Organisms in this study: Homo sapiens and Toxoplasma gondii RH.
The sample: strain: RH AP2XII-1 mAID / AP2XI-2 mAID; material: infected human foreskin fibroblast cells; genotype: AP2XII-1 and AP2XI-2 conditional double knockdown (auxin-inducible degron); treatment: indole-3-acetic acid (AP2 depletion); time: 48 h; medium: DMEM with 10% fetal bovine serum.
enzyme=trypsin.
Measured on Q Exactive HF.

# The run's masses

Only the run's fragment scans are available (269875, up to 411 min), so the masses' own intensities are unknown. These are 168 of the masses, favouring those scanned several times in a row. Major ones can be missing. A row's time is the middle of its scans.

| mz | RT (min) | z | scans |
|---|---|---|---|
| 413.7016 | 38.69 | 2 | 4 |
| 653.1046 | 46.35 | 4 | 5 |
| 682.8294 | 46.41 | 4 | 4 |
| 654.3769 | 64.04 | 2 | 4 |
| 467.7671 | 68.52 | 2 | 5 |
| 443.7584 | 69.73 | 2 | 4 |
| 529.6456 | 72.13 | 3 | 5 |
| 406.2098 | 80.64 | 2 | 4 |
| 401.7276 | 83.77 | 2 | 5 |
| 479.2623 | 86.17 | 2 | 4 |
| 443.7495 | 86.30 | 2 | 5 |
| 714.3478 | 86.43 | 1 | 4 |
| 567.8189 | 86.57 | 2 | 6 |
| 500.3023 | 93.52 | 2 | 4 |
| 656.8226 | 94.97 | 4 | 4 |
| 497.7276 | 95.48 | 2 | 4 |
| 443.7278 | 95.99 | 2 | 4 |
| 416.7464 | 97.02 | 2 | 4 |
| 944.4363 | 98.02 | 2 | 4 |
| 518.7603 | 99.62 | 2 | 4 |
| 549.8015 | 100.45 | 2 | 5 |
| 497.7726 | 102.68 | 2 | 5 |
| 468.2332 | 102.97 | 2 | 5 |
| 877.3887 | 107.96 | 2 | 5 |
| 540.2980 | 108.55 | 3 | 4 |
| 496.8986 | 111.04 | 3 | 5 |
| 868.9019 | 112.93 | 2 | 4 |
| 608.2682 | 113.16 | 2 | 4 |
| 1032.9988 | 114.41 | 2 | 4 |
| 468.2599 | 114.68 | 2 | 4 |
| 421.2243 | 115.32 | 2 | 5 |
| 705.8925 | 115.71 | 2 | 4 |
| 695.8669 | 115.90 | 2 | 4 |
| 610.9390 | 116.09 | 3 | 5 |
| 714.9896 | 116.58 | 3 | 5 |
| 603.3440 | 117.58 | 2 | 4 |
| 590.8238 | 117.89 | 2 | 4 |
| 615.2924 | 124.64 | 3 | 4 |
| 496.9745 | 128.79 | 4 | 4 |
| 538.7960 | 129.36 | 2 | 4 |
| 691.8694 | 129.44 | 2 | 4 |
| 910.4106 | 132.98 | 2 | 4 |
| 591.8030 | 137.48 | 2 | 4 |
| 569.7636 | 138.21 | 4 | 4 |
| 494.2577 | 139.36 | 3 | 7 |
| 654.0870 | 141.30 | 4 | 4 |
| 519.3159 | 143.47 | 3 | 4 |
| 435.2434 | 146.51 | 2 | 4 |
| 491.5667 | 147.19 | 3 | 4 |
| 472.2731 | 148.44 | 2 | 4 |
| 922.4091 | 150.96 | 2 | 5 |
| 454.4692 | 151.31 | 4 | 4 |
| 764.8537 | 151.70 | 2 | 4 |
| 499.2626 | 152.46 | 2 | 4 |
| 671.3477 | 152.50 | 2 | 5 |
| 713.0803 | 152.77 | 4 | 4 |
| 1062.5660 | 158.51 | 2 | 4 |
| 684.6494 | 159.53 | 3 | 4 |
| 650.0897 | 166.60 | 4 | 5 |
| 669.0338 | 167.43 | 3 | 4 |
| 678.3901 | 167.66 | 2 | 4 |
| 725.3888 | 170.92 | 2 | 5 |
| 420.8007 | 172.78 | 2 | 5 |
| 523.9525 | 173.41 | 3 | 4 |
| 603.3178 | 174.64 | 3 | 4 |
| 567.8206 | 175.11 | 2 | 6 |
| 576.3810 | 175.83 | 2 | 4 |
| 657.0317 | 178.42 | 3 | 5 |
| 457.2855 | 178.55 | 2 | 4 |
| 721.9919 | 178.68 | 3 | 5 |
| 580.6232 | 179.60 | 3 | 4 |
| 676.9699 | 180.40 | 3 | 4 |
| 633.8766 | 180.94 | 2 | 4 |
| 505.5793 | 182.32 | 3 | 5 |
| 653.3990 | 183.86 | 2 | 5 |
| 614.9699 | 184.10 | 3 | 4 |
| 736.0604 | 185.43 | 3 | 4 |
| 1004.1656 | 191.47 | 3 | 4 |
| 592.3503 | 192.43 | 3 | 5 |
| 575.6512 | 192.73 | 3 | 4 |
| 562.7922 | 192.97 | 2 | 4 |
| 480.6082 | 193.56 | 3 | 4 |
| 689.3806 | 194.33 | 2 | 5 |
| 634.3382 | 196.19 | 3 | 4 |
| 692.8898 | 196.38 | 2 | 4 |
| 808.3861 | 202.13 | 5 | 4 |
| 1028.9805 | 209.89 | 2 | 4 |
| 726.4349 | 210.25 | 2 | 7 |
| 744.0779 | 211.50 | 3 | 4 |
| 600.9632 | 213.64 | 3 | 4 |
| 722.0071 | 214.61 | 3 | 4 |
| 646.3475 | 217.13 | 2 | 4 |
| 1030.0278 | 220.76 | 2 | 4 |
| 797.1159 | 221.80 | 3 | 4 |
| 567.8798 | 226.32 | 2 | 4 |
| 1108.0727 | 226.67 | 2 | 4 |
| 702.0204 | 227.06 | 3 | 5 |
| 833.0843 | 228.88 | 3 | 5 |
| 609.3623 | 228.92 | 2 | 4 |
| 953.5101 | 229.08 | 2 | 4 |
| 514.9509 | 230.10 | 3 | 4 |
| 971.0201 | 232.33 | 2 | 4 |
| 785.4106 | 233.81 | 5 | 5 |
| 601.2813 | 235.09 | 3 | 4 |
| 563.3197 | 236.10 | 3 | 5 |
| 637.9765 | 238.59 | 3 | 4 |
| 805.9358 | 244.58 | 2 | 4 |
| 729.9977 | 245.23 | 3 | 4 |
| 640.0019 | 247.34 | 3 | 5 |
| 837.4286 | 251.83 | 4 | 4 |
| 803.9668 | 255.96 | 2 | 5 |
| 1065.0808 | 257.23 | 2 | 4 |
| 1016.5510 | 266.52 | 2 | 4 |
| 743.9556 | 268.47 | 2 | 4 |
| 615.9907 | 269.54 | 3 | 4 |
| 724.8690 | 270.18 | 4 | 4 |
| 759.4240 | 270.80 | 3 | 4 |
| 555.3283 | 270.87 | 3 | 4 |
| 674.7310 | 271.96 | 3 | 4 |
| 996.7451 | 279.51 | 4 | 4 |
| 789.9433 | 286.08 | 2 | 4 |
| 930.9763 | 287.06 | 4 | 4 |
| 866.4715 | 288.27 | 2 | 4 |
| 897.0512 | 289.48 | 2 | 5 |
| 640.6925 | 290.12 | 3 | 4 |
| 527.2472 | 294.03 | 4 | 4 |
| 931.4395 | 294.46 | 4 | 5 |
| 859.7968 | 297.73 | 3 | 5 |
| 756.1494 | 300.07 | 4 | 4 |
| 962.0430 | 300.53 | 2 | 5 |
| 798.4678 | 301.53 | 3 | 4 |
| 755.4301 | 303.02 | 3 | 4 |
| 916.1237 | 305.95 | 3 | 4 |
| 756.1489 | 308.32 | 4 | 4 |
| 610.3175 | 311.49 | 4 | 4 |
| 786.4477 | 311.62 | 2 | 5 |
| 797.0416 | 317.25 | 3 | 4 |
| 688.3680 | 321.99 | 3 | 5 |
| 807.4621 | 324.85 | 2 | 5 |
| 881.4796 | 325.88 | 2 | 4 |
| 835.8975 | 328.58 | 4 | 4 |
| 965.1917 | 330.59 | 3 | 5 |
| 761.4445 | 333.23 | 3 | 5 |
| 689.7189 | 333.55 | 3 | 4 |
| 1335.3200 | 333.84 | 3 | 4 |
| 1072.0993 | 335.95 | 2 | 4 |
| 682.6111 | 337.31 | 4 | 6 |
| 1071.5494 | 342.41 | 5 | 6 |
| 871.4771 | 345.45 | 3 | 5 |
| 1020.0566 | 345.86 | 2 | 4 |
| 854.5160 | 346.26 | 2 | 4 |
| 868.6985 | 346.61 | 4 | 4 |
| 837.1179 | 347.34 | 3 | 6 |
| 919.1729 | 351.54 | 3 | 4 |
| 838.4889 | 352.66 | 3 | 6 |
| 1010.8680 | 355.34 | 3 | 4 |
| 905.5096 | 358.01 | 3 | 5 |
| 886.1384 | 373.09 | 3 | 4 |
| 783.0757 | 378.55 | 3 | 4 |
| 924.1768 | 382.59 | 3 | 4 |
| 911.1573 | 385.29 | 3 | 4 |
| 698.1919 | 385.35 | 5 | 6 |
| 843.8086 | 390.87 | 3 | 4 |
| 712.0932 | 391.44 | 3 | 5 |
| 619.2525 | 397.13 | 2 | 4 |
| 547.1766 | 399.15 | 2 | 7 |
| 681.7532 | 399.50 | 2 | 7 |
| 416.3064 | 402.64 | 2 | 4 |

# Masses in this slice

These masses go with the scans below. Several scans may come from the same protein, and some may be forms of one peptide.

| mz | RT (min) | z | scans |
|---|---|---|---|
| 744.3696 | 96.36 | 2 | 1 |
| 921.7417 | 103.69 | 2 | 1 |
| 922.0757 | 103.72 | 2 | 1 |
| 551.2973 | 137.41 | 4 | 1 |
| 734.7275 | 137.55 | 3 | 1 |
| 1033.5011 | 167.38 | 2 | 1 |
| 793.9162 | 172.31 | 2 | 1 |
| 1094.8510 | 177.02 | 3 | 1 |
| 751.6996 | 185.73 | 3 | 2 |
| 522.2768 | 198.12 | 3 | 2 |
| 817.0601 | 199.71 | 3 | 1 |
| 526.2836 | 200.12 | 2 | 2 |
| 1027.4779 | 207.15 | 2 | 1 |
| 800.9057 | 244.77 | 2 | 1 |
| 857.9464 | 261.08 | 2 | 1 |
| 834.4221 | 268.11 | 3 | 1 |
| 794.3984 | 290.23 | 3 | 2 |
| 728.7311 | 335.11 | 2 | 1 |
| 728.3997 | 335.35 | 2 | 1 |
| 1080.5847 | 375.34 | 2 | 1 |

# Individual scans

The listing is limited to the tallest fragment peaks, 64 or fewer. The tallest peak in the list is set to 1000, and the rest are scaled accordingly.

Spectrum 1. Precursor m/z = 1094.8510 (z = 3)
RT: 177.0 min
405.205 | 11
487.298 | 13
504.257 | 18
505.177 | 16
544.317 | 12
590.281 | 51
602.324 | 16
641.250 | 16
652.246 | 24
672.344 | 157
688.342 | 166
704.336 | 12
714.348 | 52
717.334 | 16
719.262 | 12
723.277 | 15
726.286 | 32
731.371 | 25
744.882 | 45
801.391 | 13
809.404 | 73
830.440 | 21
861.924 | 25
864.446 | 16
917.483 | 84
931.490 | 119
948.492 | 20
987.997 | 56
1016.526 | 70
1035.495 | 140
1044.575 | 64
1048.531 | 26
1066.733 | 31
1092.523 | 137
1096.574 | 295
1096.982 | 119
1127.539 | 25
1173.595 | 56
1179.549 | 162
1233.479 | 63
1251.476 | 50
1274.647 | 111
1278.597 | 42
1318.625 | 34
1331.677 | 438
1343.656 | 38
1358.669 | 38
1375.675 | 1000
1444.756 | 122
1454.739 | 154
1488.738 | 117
Rank 1: AGTAGDGETC[+57.0215]TETPVISFLPVSGPEHPAGGSQR [probable]
Peak assignments: y5+ = 504.257, y7+ = 672.344, y8+ = 809.404, y8++ = 405.205, y10+ = 1035.495, y11+ = 1092.523, y12+ = 1179.549, y12++ = 590.281, y14+ = 1375.675, y14++ = 688.342, y15+ = 1488.738, y15++ = 744.882, y17++ = 861.924, y20++ = 1016.526, b13+ = 1251.476, y14-NH3+ = 1358.669, y23-NH3++ = 1173.595, b8-H2O+ = 641.250, b13-H2O+ = 1233.479, int PVISF = 544.317

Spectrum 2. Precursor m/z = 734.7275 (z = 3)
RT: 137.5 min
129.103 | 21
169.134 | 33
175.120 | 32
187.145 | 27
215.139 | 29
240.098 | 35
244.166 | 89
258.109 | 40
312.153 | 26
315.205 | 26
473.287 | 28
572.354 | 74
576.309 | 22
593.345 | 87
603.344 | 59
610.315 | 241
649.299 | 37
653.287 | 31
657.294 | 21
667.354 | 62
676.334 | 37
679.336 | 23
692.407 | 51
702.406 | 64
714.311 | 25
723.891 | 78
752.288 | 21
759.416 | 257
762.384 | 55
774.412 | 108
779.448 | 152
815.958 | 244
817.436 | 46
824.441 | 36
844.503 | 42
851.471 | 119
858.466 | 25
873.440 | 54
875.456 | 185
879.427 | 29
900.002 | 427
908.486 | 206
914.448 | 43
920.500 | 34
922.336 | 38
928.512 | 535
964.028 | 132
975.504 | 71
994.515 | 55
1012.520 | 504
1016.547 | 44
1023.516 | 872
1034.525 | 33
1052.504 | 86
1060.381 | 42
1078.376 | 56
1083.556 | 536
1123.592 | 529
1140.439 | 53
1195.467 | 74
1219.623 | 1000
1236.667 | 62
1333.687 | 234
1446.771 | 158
Rank 1: SSTAGPALALLHAHTSDVNALR [secure]
Peak assignments: y1+ = 175.120, y4+ = 473.287, y5+ = 572.354, y7+ = 774.412, y8+ = 875.456, y9+ = 1012.520, y10+ = 1083.556, y12+ = 1333.687, y12++ = 667.354, y13+ = 1446.771, y13++ = 723.891, y14++ = 759.416, y15++ = 815.958, y16++ = 851.471, y17++ = 900.002, y18++ = 928.512, y19++ = 964.028, y9-H2O+ = 994.515, b3-H2O+ = 258.109
Another precursor seems to contribute: FTPVDESVTFIGR (2+, m/z 734.38): y5+ = 593.345, y6+ = 692.407, y7+ = 779.448, y8+ = 908.486, y9+ = 1023.516

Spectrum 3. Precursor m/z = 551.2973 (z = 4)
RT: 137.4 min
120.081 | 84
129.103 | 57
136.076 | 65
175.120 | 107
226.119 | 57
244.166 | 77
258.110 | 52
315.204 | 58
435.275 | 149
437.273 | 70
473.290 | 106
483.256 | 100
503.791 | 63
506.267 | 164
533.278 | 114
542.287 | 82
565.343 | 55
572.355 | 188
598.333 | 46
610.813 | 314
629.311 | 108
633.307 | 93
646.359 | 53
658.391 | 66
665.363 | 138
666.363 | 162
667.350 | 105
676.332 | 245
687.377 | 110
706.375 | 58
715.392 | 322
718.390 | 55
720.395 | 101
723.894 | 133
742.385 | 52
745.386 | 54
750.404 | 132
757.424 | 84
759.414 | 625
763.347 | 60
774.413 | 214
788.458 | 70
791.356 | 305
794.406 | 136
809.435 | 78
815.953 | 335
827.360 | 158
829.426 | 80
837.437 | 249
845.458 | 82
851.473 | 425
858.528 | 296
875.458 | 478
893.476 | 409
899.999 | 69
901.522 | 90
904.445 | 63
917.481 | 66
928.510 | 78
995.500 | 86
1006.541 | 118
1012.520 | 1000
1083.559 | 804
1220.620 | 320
The same neutral mass as scan 2, in a different charge state and at about the same time. Recurring here: scan 2's y10+, y12++, y13++, y14++, y15++, y16++, y17++ and y18++.
Rank 1: SSTAGPALALLHAHTSDVNALR [secure]
Peak assignments: y1+ = 175.120, y4+ = 473.290, y5+ = 572.355, y6+ = 687.377, y7+ = 774.413, y8+ = 875.458, y9+ = 1012.520, y10+ = 1083.559, y10++ = 542.287, y11+ = 1220.620, y11++ = 610.813, y12++ = 667.350, y13++ = 723.894, y14++ = 759.414, y15++ = 815.953, y16++ = 851.473, y17++ = 899.999, y18++ = 928.510, y9-NH3+ = 995.500, y10-H2O++ = 533.278, y13-NH3++ = 715.392, y14-H2O++ = 750.404, b3-H2O+ = 258.110, int AGP = 226.119, int ALLH = 435.275

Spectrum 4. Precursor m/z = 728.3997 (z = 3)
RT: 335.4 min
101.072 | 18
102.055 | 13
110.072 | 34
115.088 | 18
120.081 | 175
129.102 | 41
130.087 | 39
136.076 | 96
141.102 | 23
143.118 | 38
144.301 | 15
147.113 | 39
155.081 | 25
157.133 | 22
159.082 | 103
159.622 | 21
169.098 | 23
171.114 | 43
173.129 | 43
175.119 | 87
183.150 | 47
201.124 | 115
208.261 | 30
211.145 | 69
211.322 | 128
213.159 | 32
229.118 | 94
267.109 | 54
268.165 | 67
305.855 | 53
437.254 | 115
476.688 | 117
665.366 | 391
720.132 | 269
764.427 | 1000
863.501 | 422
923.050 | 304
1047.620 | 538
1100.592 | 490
Rank 1: VEFPATLGTGYALVVLDVYR [probable]
Peak assignments: y1+ = 175.119, y3+ = 437.254, y5+ = 665.366, y6+ = 764.427, y7+ = 863.501, y9+ = 1047.620, b2+ = 229.118, a2+ = 201.124, int PA-CO = 141.102, int LG-CO = 143.118, int PA = 169.098, int LG = 171.114, int LV = 213.159, imm(E) = 102.055, imm(F) = 120.081, imm(Y) = 136.076

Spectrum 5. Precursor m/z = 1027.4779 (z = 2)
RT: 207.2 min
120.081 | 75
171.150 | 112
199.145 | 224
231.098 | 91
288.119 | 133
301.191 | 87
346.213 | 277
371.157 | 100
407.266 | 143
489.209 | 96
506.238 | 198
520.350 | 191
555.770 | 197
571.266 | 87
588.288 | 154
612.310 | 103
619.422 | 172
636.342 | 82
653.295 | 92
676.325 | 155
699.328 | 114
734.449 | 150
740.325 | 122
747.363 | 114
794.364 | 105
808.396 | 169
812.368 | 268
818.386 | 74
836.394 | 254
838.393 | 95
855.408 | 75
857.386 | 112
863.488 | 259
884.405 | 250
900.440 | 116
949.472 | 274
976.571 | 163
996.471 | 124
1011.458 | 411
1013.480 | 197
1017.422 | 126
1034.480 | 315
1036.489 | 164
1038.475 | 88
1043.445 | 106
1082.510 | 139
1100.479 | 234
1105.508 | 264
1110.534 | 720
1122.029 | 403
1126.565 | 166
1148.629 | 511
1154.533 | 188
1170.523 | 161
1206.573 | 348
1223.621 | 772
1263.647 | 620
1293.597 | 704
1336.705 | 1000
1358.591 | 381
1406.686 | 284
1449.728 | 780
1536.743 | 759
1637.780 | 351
Rank 1: TEGETSGEDGDIEDVLFLK [secure]
Peak assignments: y3+ = 407.266, y4+ = 520.350, y5+ = 619.422, y6+ = 734.449, y7+ = 863.488, y8+ = 976.571, y10+ = 1148.629, y11+ = 1263.647, y13+ = 1449.728, y14+ = 1536.743, y15+ = 1637.780, b2+ = 231.098, b3+ = 288.119, imm(F) = 120.081

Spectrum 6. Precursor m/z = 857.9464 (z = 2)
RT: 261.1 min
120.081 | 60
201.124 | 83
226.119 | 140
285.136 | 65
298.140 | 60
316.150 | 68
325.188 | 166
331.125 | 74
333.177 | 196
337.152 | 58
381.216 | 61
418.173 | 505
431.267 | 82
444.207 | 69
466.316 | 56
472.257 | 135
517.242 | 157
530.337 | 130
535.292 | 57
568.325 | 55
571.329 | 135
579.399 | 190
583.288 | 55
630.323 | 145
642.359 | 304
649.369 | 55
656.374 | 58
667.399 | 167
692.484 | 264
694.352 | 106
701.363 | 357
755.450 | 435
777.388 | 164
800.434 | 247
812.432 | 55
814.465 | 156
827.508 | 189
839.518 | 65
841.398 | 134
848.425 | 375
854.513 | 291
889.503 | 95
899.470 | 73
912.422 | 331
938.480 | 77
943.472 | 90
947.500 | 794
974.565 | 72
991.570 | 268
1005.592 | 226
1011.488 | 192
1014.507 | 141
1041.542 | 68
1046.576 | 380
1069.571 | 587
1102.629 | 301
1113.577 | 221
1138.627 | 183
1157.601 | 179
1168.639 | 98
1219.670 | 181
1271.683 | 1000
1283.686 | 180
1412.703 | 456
Rank 1: LSDQPQVFVALVHFD [secure]
Peak assignments: y3+ = 418.173, y4+ = 517.242, y5+ = 630.323, y6+ = 701.363, y7+ = 800.434, y8+ = 947.500, y9+ = 1046.576, y11+ = 1271.683, b2+ = 201.124, b3+ = 316.150, b4+ = 444.207, y10-NH3+ = 1157.601, b3-H2O+ = 298.140, int PQV = 325.188, int SDQ = 331.125, int FVAL = 431.267, int PQVF = 472.257, int PQVFV = 571.329, int PQVFVA = 642.359, imm(F) = 120.081

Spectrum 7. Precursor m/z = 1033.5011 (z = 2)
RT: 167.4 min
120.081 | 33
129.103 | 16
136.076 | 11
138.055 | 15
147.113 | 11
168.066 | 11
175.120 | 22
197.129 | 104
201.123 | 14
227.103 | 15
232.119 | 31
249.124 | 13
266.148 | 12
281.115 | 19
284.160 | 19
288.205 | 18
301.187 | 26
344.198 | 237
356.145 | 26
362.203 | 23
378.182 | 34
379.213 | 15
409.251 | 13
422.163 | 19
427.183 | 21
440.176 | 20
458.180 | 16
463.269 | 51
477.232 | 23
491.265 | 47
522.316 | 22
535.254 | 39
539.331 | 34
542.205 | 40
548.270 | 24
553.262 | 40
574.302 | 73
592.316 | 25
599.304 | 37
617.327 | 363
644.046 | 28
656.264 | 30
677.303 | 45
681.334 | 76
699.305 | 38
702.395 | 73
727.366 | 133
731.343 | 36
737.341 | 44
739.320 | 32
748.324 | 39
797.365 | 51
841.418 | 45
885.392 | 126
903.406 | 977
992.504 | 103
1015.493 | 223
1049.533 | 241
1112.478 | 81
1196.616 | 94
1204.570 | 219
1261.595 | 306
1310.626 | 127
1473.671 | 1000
Rank 1: not identified

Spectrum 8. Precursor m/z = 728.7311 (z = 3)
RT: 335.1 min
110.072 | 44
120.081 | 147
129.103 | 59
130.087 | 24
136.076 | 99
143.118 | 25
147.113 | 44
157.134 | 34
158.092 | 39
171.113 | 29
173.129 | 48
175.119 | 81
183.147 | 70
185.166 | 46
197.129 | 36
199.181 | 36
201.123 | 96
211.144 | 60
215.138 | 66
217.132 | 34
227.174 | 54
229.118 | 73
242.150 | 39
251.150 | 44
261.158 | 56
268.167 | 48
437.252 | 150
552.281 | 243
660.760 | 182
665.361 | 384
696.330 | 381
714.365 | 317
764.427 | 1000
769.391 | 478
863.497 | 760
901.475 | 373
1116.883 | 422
Rank 1: VEFPATLGTGYALVVLDVYR selected as M+1 [probable]
Peak assignments: y1+ = 175.119, y3+ = 437.252, y4+ = 552.281, y5+ = 665.361, y6+ = 764.427, y7+ = 863.497, b2+ = 229.118, y1-NH3+ = 158.092, a2+ = 201.123, int LG-CO = 143.118, int LG = 171.113, int TL-H2O = 197.129, int TL = 215.138, imm(F) = 120.081, imm(Y) = 136.076

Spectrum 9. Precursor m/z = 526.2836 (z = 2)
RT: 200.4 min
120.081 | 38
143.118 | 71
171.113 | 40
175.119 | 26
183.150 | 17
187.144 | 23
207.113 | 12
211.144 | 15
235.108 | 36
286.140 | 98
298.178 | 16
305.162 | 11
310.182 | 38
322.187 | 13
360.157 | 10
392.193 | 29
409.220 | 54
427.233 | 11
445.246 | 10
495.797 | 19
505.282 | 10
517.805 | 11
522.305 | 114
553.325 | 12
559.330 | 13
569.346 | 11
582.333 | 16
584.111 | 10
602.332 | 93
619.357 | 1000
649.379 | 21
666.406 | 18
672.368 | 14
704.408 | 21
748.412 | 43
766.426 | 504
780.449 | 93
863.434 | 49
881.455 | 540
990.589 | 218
Rank 1: GLDFPLSFR [secure]
Peak assignments: y1+ = 175.119, y2+ = 322.187, y3+ = 409.220, y4+ = 522.305, y5+ = 619.357, y5++ = 310.182, y6+ = 766.426, y7+ = 881.455, b2+ = 171.113, b3+ = 286.140, y2-NH3+ = 305.162, y3-NH3+ = 392.193, y4-NH3+ = 505.282, y5-NH3+ = 602.332, y6-H2O+ = 748.412, a2+ = 143.118, int PL-CO = 183.150, int SF-CO = 207.113, int PL = 211.144, int SF = 235.108, int PLS = 298.178, int DFP = 360.157, int FPLS = 445.246, imm(F) = 120.081

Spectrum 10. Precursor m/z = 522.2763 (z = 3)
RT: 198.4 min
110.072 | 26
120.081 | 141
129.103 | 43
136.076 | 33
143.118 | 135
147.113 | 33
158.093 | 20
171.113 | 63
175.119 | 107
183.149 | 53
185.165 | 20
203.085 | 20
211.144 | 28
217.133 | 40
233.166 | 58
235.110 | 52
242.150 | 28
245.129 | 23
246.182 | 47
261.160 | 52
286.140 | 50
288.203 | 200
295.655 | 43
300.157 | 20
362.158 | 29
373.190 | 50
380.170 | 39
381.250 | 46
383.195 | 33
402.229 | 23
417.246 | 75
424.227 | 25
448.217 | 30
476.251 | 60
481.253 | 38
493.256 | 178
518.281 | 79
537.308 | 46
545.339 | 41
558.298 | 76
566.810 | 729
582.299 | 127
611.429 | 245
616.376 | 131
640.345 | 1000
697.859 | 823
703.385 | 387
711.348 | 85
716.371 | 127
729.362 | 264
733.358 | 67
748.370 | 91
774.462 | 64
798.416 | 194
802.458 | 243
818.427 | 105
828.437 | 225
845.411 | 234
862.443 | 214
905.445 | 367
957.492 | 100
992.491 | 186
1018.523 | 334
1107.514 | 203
Relative to scan 9, this peptide measures about 513.25 Da heavier. The peaks in common include that scan's b2+, b3+ and y1+. Moved by the same mass, divided by the ion's charge: that scan's y5++ to 566.810 (y9++ here).
Rank 1: GLDFPLSFRDEIR [secure]
Peak assignments: y1+ = 175.119, y2+ = 288.203, y3+ = 417.246, y8++ = 518.281, y9++ = 566.810, y10++ = 640.345, y11++ = 697.859, b2+ = 171.113, b3+ = 286.140, y1-NH3+ = 158.093, y7-NH3+ = 905.445, y9-NH3++ = 558.298, a2+ = 143.118, int PL-CO = 183.149, int PL = 211.144, int FP-CO = 217.133, int SF = 235.110, int FP = 245.129, int PLSFRD = 716.371, imm(F) = 120.081

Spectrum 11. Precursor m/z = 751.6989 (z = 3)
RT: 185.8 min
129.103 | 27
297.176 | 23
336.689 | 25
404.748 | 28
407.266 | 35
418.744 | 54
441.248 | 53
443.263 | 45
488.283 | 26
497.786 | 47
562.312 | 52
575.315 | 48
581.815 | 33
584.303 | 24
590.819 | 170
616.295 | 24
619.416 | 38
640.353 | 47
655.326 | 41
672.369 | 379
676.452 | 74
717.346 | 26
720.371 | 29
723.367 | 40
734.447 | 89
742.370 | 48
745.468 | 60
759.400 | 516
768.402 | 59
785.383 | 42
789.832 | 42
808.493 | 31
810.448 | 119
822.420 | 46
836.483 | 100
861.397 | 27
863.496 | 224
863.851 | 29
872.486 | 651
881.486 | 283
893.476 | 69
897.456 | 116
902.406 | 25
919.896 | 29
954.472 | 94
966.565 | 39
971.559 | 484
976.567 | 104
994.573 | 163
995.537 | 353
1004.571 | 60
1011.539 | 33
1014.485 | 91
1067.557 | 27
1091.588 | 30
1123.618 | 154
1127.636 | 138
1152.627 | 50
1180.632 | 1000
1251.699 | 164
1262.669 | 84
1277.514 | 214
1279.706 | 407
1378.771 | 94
Relative to scan 5, this peptide measures about 199.13 Da heavier. The peaks in common include scan 5's y3+, y5+, y6+, y7+ and y8+.
Rank 1: AKTEGETSGEDGDIEDVLFLK [probable]
Peak assignments: y3+ = 407.266, y5+ = 619.416, y6+ = 734.447, y7+ = 863.496, y8+ = 976.567, y9+ = 1091.588, b6+ = 616.295, b7+ = 717.346, b9+ = 861.397, b13+ = 1277.514, y1-H2O+ = 129.103
Another precursor seems to contribute: LLSRPQDALEGVVLSPSLEAR (3+, m/z 750.76): y4+ = 488.283, y5+ = 575.315, y6+ = 672.369, y7+ = 759.400, b7+ = 810.448, y8+ = 872.486, b8+ = 881.486, y9+ = 971.559, b9+ = 994.573, b10+ = 1123.618, b11+ = 1180.632, b12+ = 1279.706, b13+ = 1378.771

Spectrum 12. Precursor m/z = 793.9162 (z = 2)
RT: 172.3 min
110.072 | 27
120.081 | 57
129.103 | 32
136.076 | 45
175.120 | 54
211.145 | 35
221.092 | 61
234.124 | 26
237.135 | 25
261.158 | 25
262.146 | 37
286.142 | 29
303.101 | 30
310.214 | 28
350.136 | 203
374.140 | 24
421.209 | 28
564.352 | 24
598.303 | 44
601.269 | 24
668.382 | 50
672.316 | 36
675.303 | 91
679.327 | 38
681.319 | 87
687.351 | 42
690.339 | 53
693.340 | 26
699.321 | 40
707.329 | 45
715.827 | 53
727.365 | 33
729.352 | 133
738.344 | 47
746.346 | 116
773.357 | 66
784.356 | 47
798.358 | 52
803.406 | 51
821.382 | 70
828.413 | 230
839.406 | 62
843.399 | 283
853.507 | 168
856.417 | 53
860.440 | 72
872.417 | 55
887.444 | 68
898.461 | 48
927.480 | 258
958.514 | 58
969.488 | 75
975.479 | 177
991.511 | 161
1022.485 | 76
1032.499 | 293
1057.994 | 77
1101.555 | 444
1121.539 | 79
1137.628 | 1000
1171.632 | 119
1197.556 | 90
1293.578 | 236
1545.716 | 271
Rank 1: YGEVPLVVMQWHK selected as M+1 [secure]
Peak assignments: y4+ = 598.303, y5+ = 729.352, y6+ = 828.413, y7+ = 927.480, y9+ = 1137.628, b2+ = 221.092, b3+ = 350.136, y1-H2O+ = 129.103, int GEV = 286.142, int VPL = 310.214, int PLVVMQ = 668.382, imm(H) = 110.072, imm(Y) = 136.076

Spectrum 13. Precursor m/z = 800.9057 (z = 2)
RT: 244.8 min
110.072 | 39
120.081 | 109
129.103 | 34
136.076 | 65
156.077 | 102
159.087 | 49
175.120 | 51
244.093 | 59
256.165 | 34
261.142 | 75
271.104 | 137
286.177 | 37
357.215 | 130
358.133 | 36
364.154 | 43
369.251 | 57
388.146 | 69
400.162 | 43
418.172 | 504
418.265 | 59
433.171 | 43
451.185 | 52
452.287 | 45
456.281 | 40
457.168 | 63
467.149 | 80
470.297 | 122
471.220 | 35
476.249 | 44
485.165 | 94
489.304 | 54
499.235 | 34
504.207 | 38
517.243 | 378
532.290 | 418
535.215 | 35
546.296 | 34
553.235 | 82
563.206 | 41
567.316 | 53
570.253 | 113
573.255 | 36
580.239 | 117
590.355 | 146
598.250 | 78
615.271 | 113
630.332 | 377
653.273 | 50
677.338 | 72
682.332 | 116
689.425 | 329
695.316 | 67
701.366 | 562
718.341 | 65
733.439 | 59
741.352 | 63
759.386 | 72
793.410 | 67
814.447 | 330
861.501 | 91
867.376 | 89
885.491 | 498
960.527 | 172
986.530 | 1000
Rank 1: GSQDNLTAIALVFDH [secure]
Peak assignments: y1+ = 156.077, y2+ = 271.104, y3+ = 418.172, y4+ = 517.243, y5+ = 630.332, y6+ = 701.366, y7+ = 814.447, y8+ = 885.491, y9+ = 986.530, b4+ = 388.146, b6+ = 615.271, y3-H2O+ = 400.162, y4-H2O+ = 499.235, b5-NH3+ = 485.165, b6-NH3+ = 598.250, int QD = 244.093, int AIA = 256.165, int LTA = 286.177, int TAIA = 357.215, int AIAL = 369.251, int QDNL = 471.220, imm(H) = 110.072, imm(F) = 120.081

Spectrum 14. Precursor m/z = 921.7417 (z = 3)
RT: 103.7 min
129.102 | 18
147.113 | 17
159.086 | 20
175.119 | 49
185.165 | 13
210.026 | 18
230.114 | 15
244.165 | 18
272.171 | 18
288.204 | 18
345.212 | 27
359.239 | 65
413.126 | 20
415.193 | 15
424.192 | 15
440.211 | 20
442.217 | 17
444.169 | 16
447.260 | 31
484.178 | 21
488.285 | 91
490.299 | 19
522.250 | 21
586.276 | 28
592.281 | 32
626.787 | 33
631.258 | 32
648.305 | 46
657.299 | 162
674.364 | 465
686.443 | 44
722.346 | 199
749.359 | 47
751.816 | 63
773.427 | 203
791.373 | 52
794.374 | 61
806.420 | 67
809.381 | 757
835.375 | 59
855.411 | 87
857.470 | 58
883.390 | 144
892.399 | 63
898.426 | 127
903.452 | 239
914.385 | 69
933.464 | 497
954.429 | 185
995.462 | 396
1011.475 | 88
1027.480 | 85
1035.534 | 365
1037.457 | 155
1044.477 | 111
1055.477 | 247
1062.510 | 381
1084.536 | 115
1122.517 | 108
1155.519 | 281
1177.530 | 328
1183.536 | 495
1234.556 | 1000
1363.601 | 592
Rank 1: GGQEERPEATQSEEGDEC[+57.0215]VWEAIR selected as M+1 [secure]
Peak assignments: y1+ = 175.119, y2+ = 288.204, y3+ = 359.239, y4+ = 488.285, y5+ = 674.364, y6+ = 773.427, y7+ = 933.464, y8+ = 1062.510, y9+ = 1177.530, y10+ = 1234.556, y11+ = 1363.601, b6+ = 657.299, b8+ = 883.390, b9+ = 954.429, b10+ = 1055.477, b11+ = 1183.536, y19-H2O++ = 1122.517, b10-H2O+ = 1037.457, b12-H2O++ = 626.787, a10+ = 1027.480, int TQ = 230.114, int EER = 415.193

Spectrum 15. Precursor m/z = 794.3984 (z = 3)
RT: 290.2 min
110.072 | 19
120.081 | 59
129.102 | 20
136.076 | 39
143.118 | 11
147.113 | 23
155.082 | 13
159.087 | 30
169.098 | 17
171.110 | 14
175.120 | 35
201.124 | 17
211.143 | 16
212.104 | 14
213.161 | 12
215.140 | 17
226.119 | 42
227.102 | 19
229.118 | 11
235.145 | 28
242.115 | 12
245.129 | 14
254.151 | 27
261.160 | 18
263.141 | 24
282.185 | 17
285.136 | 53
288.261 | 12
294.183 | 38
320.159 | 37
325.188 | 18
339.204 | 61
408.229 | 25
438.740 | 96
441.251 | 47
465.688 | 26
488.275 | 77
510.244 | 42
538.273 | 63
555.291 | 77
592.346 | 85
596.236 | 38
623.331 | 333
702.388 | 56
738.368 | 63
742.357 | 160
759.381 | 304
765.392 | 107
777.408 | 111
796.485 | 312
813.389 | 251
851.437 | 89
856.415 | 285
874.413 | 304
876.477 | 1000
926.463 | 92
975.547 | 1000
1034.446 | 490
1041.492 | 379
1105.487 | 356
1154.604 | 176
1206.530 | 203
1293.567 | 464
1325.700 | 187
Rank 1: FHPQIPGVVISTAC[+57.0215]DGFNFFK [secure]
Peak assignments: y1+ = 147.113, y2+ = 294.183, y3+ = 441.251, y4+ = 555.291, y6+ = 759.381, y7+ = 874.413, y8+ = 1034.446, y9+ = 1105.487, y10+ = 1206.530, y11+ = 1293.567, b2+ = 285.136, b4+ = 510.244, b5+ = 623.331, b7+ = 777.408, b8+ = 876.477, b8++ = 438.740, b9+ = 975.547, b9++ = 488.275, y1-H2O+ = 129.102, y4-NH3+ = 538.273, y6-NH3+ = 742.357, y7-H2O+ = 856.415, int PG = 155.082, int IS = 201.124, int IP = 211.143, int VI = 213.161, int PQ = 226.119, int PGV = 254.151, int PQI = 339.204, int PQIPGV = 592.346, imm(H) = 110.072, imm(F) = 120.081

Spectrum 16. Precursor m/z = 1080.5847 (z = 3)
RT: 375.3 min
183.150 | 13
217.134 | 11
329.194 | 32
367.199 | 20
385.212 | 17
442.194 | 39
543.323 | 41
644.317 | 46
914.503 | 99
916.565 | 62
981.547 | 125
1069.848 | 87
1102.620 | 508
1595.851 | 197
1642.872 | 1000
Rank 1: LPSSLPSSLVC[+57.0215]PFPLPSEQVGELFLTLGPR selected as M+2 [uncertain]
Peak assignments: y3+ = 329.194, y5+ = 543.323, y8+ = 916.565, y10+ = 1102.620, y15+ = 1642.872, b4+ = 385.212, b10+ = 981.547, b15+ = 1595.851, b4-H2O+ = 367.199, a2+ = 183.150, int PSEQ = 442.194

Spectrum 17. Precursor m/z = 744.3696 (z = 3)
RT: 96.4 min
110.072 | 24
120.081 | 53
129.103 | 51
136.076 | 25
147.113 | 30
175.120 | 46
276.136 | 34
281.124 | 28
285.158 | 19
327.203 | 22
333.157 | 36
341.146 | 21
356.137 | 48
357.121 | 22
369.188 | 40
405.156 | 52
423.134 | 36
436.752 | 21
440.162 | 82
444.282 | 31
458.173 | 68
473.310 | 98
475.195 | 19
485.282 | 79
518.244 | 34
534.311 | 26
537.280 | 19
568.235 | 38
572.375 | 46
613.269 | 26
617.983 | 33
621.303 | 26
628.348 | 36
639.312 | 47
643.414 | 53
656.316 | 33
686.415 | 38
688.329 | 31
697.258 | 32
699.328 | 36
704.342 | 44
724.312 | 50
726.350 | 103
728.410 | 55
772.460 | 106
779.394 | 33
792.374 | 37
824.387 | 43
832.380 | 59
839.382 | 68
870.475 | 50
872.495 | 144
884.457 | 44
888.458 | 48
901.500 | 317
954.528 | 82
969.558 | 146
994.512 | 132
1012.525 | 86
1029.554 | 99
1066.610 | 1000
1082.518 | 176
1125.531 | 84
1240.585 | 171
Rank 1: M[+15.9949]EQC[+57.0215]ISGGASKPPPVLMAVSR [uncertain]
Peak assignments: y1+ = 175.120, y8++ = 436.752, y9+ = 969.558, y9++ = 485.282, y10+ = 1066.610, b3-CH4SO+ = 341.146

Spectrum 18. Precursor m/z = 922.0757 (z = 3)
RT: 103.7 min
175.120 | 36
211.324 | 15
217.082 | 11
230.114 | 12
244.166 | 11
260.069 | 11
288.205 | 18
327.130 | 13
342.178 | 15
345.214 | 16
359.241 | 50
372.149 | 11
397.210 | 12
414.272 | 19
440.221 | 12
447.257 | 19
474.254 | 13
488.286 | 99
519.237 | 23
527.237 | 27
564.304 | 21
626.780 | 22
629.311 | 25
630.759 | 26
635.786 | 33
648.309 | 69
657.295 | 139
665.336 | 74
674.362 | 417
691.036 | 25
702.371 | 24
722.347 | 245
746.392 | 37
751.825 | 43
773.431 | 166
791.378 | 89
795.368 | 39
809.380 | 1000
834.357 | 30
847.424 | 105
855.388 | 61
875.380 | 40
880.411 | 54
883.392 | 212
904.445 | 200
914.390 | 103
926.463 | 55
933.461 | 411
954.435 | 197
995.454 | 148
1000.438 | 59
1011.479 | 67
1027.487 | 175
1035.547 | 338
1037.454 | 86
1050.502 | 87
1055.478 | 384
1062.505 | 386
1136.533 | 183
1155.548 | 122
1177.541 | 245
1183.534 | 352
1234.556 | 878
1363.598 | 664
Rank 1: GGQEERPEATQSEEGDEC[+57.0215]VWEAIR selected as M+2 [secure]
Peak assignments: y1+ = 175.120, y2+ = 288.205, y3+ = 359.241, y4+ = 488.286, y5+ = 674.362, y6+ = 773.431, y7+ = 933.461, y8+ = 1062.505, y9+ = 1177.541, y10+ = 1234.556, y11+ = 1363.598, b4+ = 372.149, b6+ = 657.295, b8+ = 883.392, b9+ = 954.435, b10+ = 1055.478, b11+ = 1183.534, b12++ = 635.786, b10-H2O++ = 519.237, b12-H2O++ = 626.780, a10+ = 1027.487, a11+ = 1155.548, int SE = 217.082, int TQ = 230.114

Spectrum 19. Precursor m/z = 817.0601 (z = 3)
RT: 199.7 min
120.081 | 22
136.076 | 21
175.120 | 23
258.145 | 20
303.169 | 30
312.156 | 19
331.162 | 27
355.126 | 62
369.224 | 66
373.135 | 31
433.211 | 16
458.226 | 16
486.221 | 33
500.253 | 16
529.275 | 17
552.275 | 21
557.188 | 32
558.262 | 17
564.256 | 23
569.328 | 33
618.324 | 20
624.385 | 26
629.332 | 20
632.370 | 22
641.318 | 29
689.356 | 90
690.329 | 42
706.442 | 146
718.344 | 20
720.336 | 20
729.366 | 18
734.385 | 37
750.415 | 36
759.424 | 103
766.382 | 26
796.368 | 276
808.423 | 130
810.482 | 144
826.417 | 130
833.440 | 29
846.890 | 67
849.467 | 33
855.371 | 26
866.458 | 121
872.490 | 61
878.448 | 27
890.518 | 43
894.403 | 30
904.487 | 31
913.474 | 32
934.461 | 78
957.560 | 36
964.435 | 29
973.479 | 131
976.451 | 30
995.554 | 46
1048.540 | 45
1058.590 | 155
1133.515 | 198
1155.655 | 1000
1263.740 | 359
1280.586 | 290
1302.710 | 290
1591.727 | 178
Rank 1: EENLISATPDVFC[+57.0215]FHATENVR [probable]
Peak assignments: y1+ = 175.120, y5+ = 618.324, y6+ = 689.356, y7+ = 826.417, y8+ = 973.479, y9+ = 1133.515, y10+ = 1280.586, y11++ = 690.329, y13+ = 1591.727, y13++ = 796.368, y14++ = 846.890, b3+ = 373.135, b4+ = 486.221, y4-NH3+ = 500.253, y9-H2O++ = 558.262, b3-H2O+ = 355.126, a4+ = 458.226, int PDV = 312.156, imm(F) = 120.081
Another precursor seems to contribute: SSGVFPTFSVAAIPPR (2+, m/z 816.95): b4+ = 331.162, y3+ = 369.224, y6+ = 624.385, y8+ = 810.482, y11+ = 1155.655

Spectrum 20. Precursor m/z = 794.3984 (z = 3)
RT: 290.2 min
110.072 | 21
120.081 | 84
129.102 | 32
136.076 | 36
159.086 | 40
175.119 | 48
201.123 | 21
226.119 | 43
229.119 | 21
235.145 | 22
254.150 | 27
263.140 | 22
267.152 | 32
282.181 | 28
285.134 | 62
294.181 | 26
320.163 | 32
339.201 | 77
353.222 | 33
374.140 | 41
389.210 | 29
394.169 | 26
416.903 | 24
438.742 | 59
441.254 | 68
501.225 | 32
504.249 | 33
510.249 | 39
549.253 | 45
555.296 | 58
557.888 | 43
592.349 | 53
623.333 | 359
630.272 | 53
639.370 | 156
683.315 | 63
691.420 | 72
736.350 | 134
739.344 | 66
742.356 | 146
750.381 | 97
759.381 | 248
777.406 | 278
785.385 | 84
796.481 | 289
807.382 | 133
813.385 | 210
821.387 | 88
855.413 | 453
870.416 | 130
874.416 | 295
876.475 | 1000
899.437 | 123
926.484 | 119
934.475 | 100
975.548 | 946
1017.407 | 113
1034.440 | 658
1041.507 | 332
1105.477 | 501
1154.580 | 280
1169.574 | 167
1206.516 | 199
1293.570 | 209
The same precursor as scan 15 and at about the same time. Shared peaks include that scan's y3+, y4+, y6+, y7+, y8+, y9+, y10+ and y11+.
Rank 1: FHPQIPGVVISTAC[+57.0215]DGFNFFK [secure]
Peak assignments: y2+ = 294.181, y3+ = 441.254, y4+ = 555.296, y6+ = 759.381, y7+ = 874.416, y8+ = 1034.440, y9+ = 1105.477, y10+ = 1206.516, y11+ = 1293.570, b2+ = 285.134, b4+ = 510.249, b5+ = 623.333, b7+ = 777.406, b7++ = 389.210, b8+ = 876.475, b8++ = 438.742, b9+ = 975.548, y1-H2O+ = 129.102, y6-NH3+ = 742.356, y8-NH3+ = 1017.407, int IS = 201.123, int PQ = 226.119, int PGV = 254.150, int PQI = 339.201, int PGVV = 353.222, int PQIPGV = 592.349, imm(H) = 110.072, imm(F) = 120.081

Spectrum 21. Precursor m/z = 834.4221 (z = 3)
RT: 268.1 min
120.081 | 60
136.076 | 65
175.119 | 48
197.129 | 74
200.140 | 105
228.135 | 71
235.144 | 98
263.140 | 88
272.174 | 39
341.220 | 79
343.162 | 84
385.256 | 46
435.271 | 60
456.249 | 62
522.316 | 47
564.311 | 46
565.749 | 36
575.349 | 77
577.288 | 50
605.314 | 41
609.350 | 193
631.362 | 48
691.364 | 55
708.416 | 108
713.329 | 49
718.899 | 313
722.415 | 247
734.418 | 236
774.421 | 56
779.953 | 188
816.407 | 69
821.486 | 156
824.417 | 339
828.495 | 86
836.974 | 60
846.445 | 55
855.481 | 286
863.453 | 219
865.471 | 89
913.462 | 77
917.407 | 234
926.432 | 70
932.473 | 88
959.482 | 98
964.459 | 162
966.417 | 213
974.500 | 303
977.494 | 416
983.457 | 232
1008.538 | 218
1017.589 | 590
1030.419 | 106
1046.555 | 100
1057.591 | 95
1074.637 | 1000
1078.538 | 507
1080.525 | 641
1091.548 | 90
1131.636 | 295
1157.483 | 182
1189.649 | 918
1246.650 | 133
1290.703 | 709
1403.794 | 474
Rank 1: NLIPVIQC[+57.0215]DDSDLYFVSHLPR [secure]
Peak assignments: y1+ = 175.119, y2+ = 272.174, y3+ = 385.256, y4+ = 522.316, y5+ = 609.350, y6+ = 708.416, y7+ = 855.481, y9+ = 1131.636, y10+ = 1246.650, y15++ = 926.432, b2+ = 228.135, b3+ = 341.220, y15-H2O++ = 917.407, a2+ = 200.140, imm(F) = 120.081, imm(Y) = 136.076

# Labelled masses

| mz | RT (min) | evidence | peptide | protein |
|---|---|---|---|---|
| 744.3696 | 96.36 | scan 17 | M[+15.9949]EQC[+57.0215]ISGGASKPPPVLMAVSR (uncertain) | Protein phosphatase 2C domain-containing protein (V4YYQ2), if the peptide is right |
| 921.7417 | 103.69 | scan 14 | GGQEERPEATQSEEGDEC[+57.0215]VWEAIR selected as M+1 | Protein phosphatase 2C domain-containing protein (V4YYQ2) |
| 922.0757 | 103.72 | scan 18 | GGQEERPEATQSEEGDEC[+57.0215]VWEAIR selected as M+2 | Protein phosphatase 2C domain-containing protein (V4YYQ2) |
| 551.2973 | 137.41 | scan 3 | SSTAGPALALLHAHTSDVNALR | WD domain, G-beta repeat-containing protein (B6K8P5) |
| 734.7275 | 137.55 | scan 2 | SSTAGPALALLHAHTSDVNALR | WD domain, G-beta repeat-containing protein (B6K8P5) |
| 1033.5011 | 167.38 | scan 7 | unassigned | - |
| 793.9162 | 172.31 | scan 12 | YGEVPLVVMQWHK selected as M+1 | WD domain, G-beta repeat-containing protein (B6K8P5) |
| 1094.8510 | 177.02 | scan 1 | AGTAGDGETC[+57.0215]TETPVISFLPVSGPEHPAGGSQR | Inhibitor of cysteine protease 2 (B9PFS7) |
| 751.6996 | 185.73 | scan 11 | AKTEGETSGEDGDIEDVLFLK | Inhibitor of cysteine protease 2 (B9PFS7) |
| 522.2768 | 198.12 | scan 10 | GLDFPLSFRDEIR | Inhibitor of cysteine protease 2 (B9PFS7) |
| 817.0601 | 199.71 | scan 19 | EENLISATPDVFC[+57.0215]FHATENVR | Protein phosphatase 2C domain-containing protein (V4YYQ2) |
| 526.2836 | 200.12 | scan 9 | GLDFPLSFR | Inhibitor of cysteine protease 2 (B9PFS7) |
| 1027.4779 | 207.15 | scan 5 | TEGETSGEDGDIEDVLFLK | Inhibitor of cysteine protease 2 (B9PFS7) |
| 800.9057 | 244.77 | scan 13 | GSQDNLTAIALVFDH | Protein phosphatase 2C domain-containing protein (V4YYQ2) |
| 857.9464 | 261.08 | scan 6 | LSDQPQVFVALVHFD | Inhibitor of cysteine protease 2 (B9PFS7) |
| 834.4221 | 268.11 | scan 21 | NLIPVIQC[+57.0215]DDSDLYFVSHLPR | ITPRIP |
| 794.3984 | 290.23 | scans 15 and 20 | FHPQIPGVVISTAC[+57.0215]DGFNFFK | WD domain, G-beta repeat-containing protein (B6K8P5) |
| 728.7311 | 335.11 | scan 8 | VEFPATLGTGYALVVLDVYR selected as M+1 | Inhibitor of cysteine protease 2 (B9PFS7) |
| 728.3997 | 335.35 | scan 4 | VEFPATLGTGYALVVLDVYR | Inhibitor of cysteine protease 2 (B9PFS7) |
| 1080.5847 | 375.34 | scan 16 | LPSSLPSSLVC[+57.0215]PFPLPSEQVGELFLTLGPR selected as M+2 (uncertain) | Protein phosphatase 2C domain-containing protein (V4YYQ2), if the peptide is right |

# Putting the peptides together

- Scans 1, 4, 5, 6, 8, 9, 10 and 11: 7 peptides of Inhibitor of cysteine protease 2 (BN1205_020190, B9PFS7, Toxoplasma gondii). These scans cover residues 36-68, 100-132, 160-180 and 244-258 of its 258 residues.
- Scans 2, 3, 12, 15 and 20: 3 peptides of WD domain, G-beta repeat-containing protein (BN1205_095880, B6K8P5, Toxoplasma gondii). These scans cover residues 377-398, 423-435 and 511-531 of its 535 residues.
- Scans 13, 14, 18 and 19: 3 peptides of Protein phosphatase 2C domain-containing protein (TGVEG_220610, V4YYQ2, Toxoplasma gondii). These scans cover residues 372-395, 470-490 and 534-548 of its 548 residues. Scans 16 and 17 may belong here too.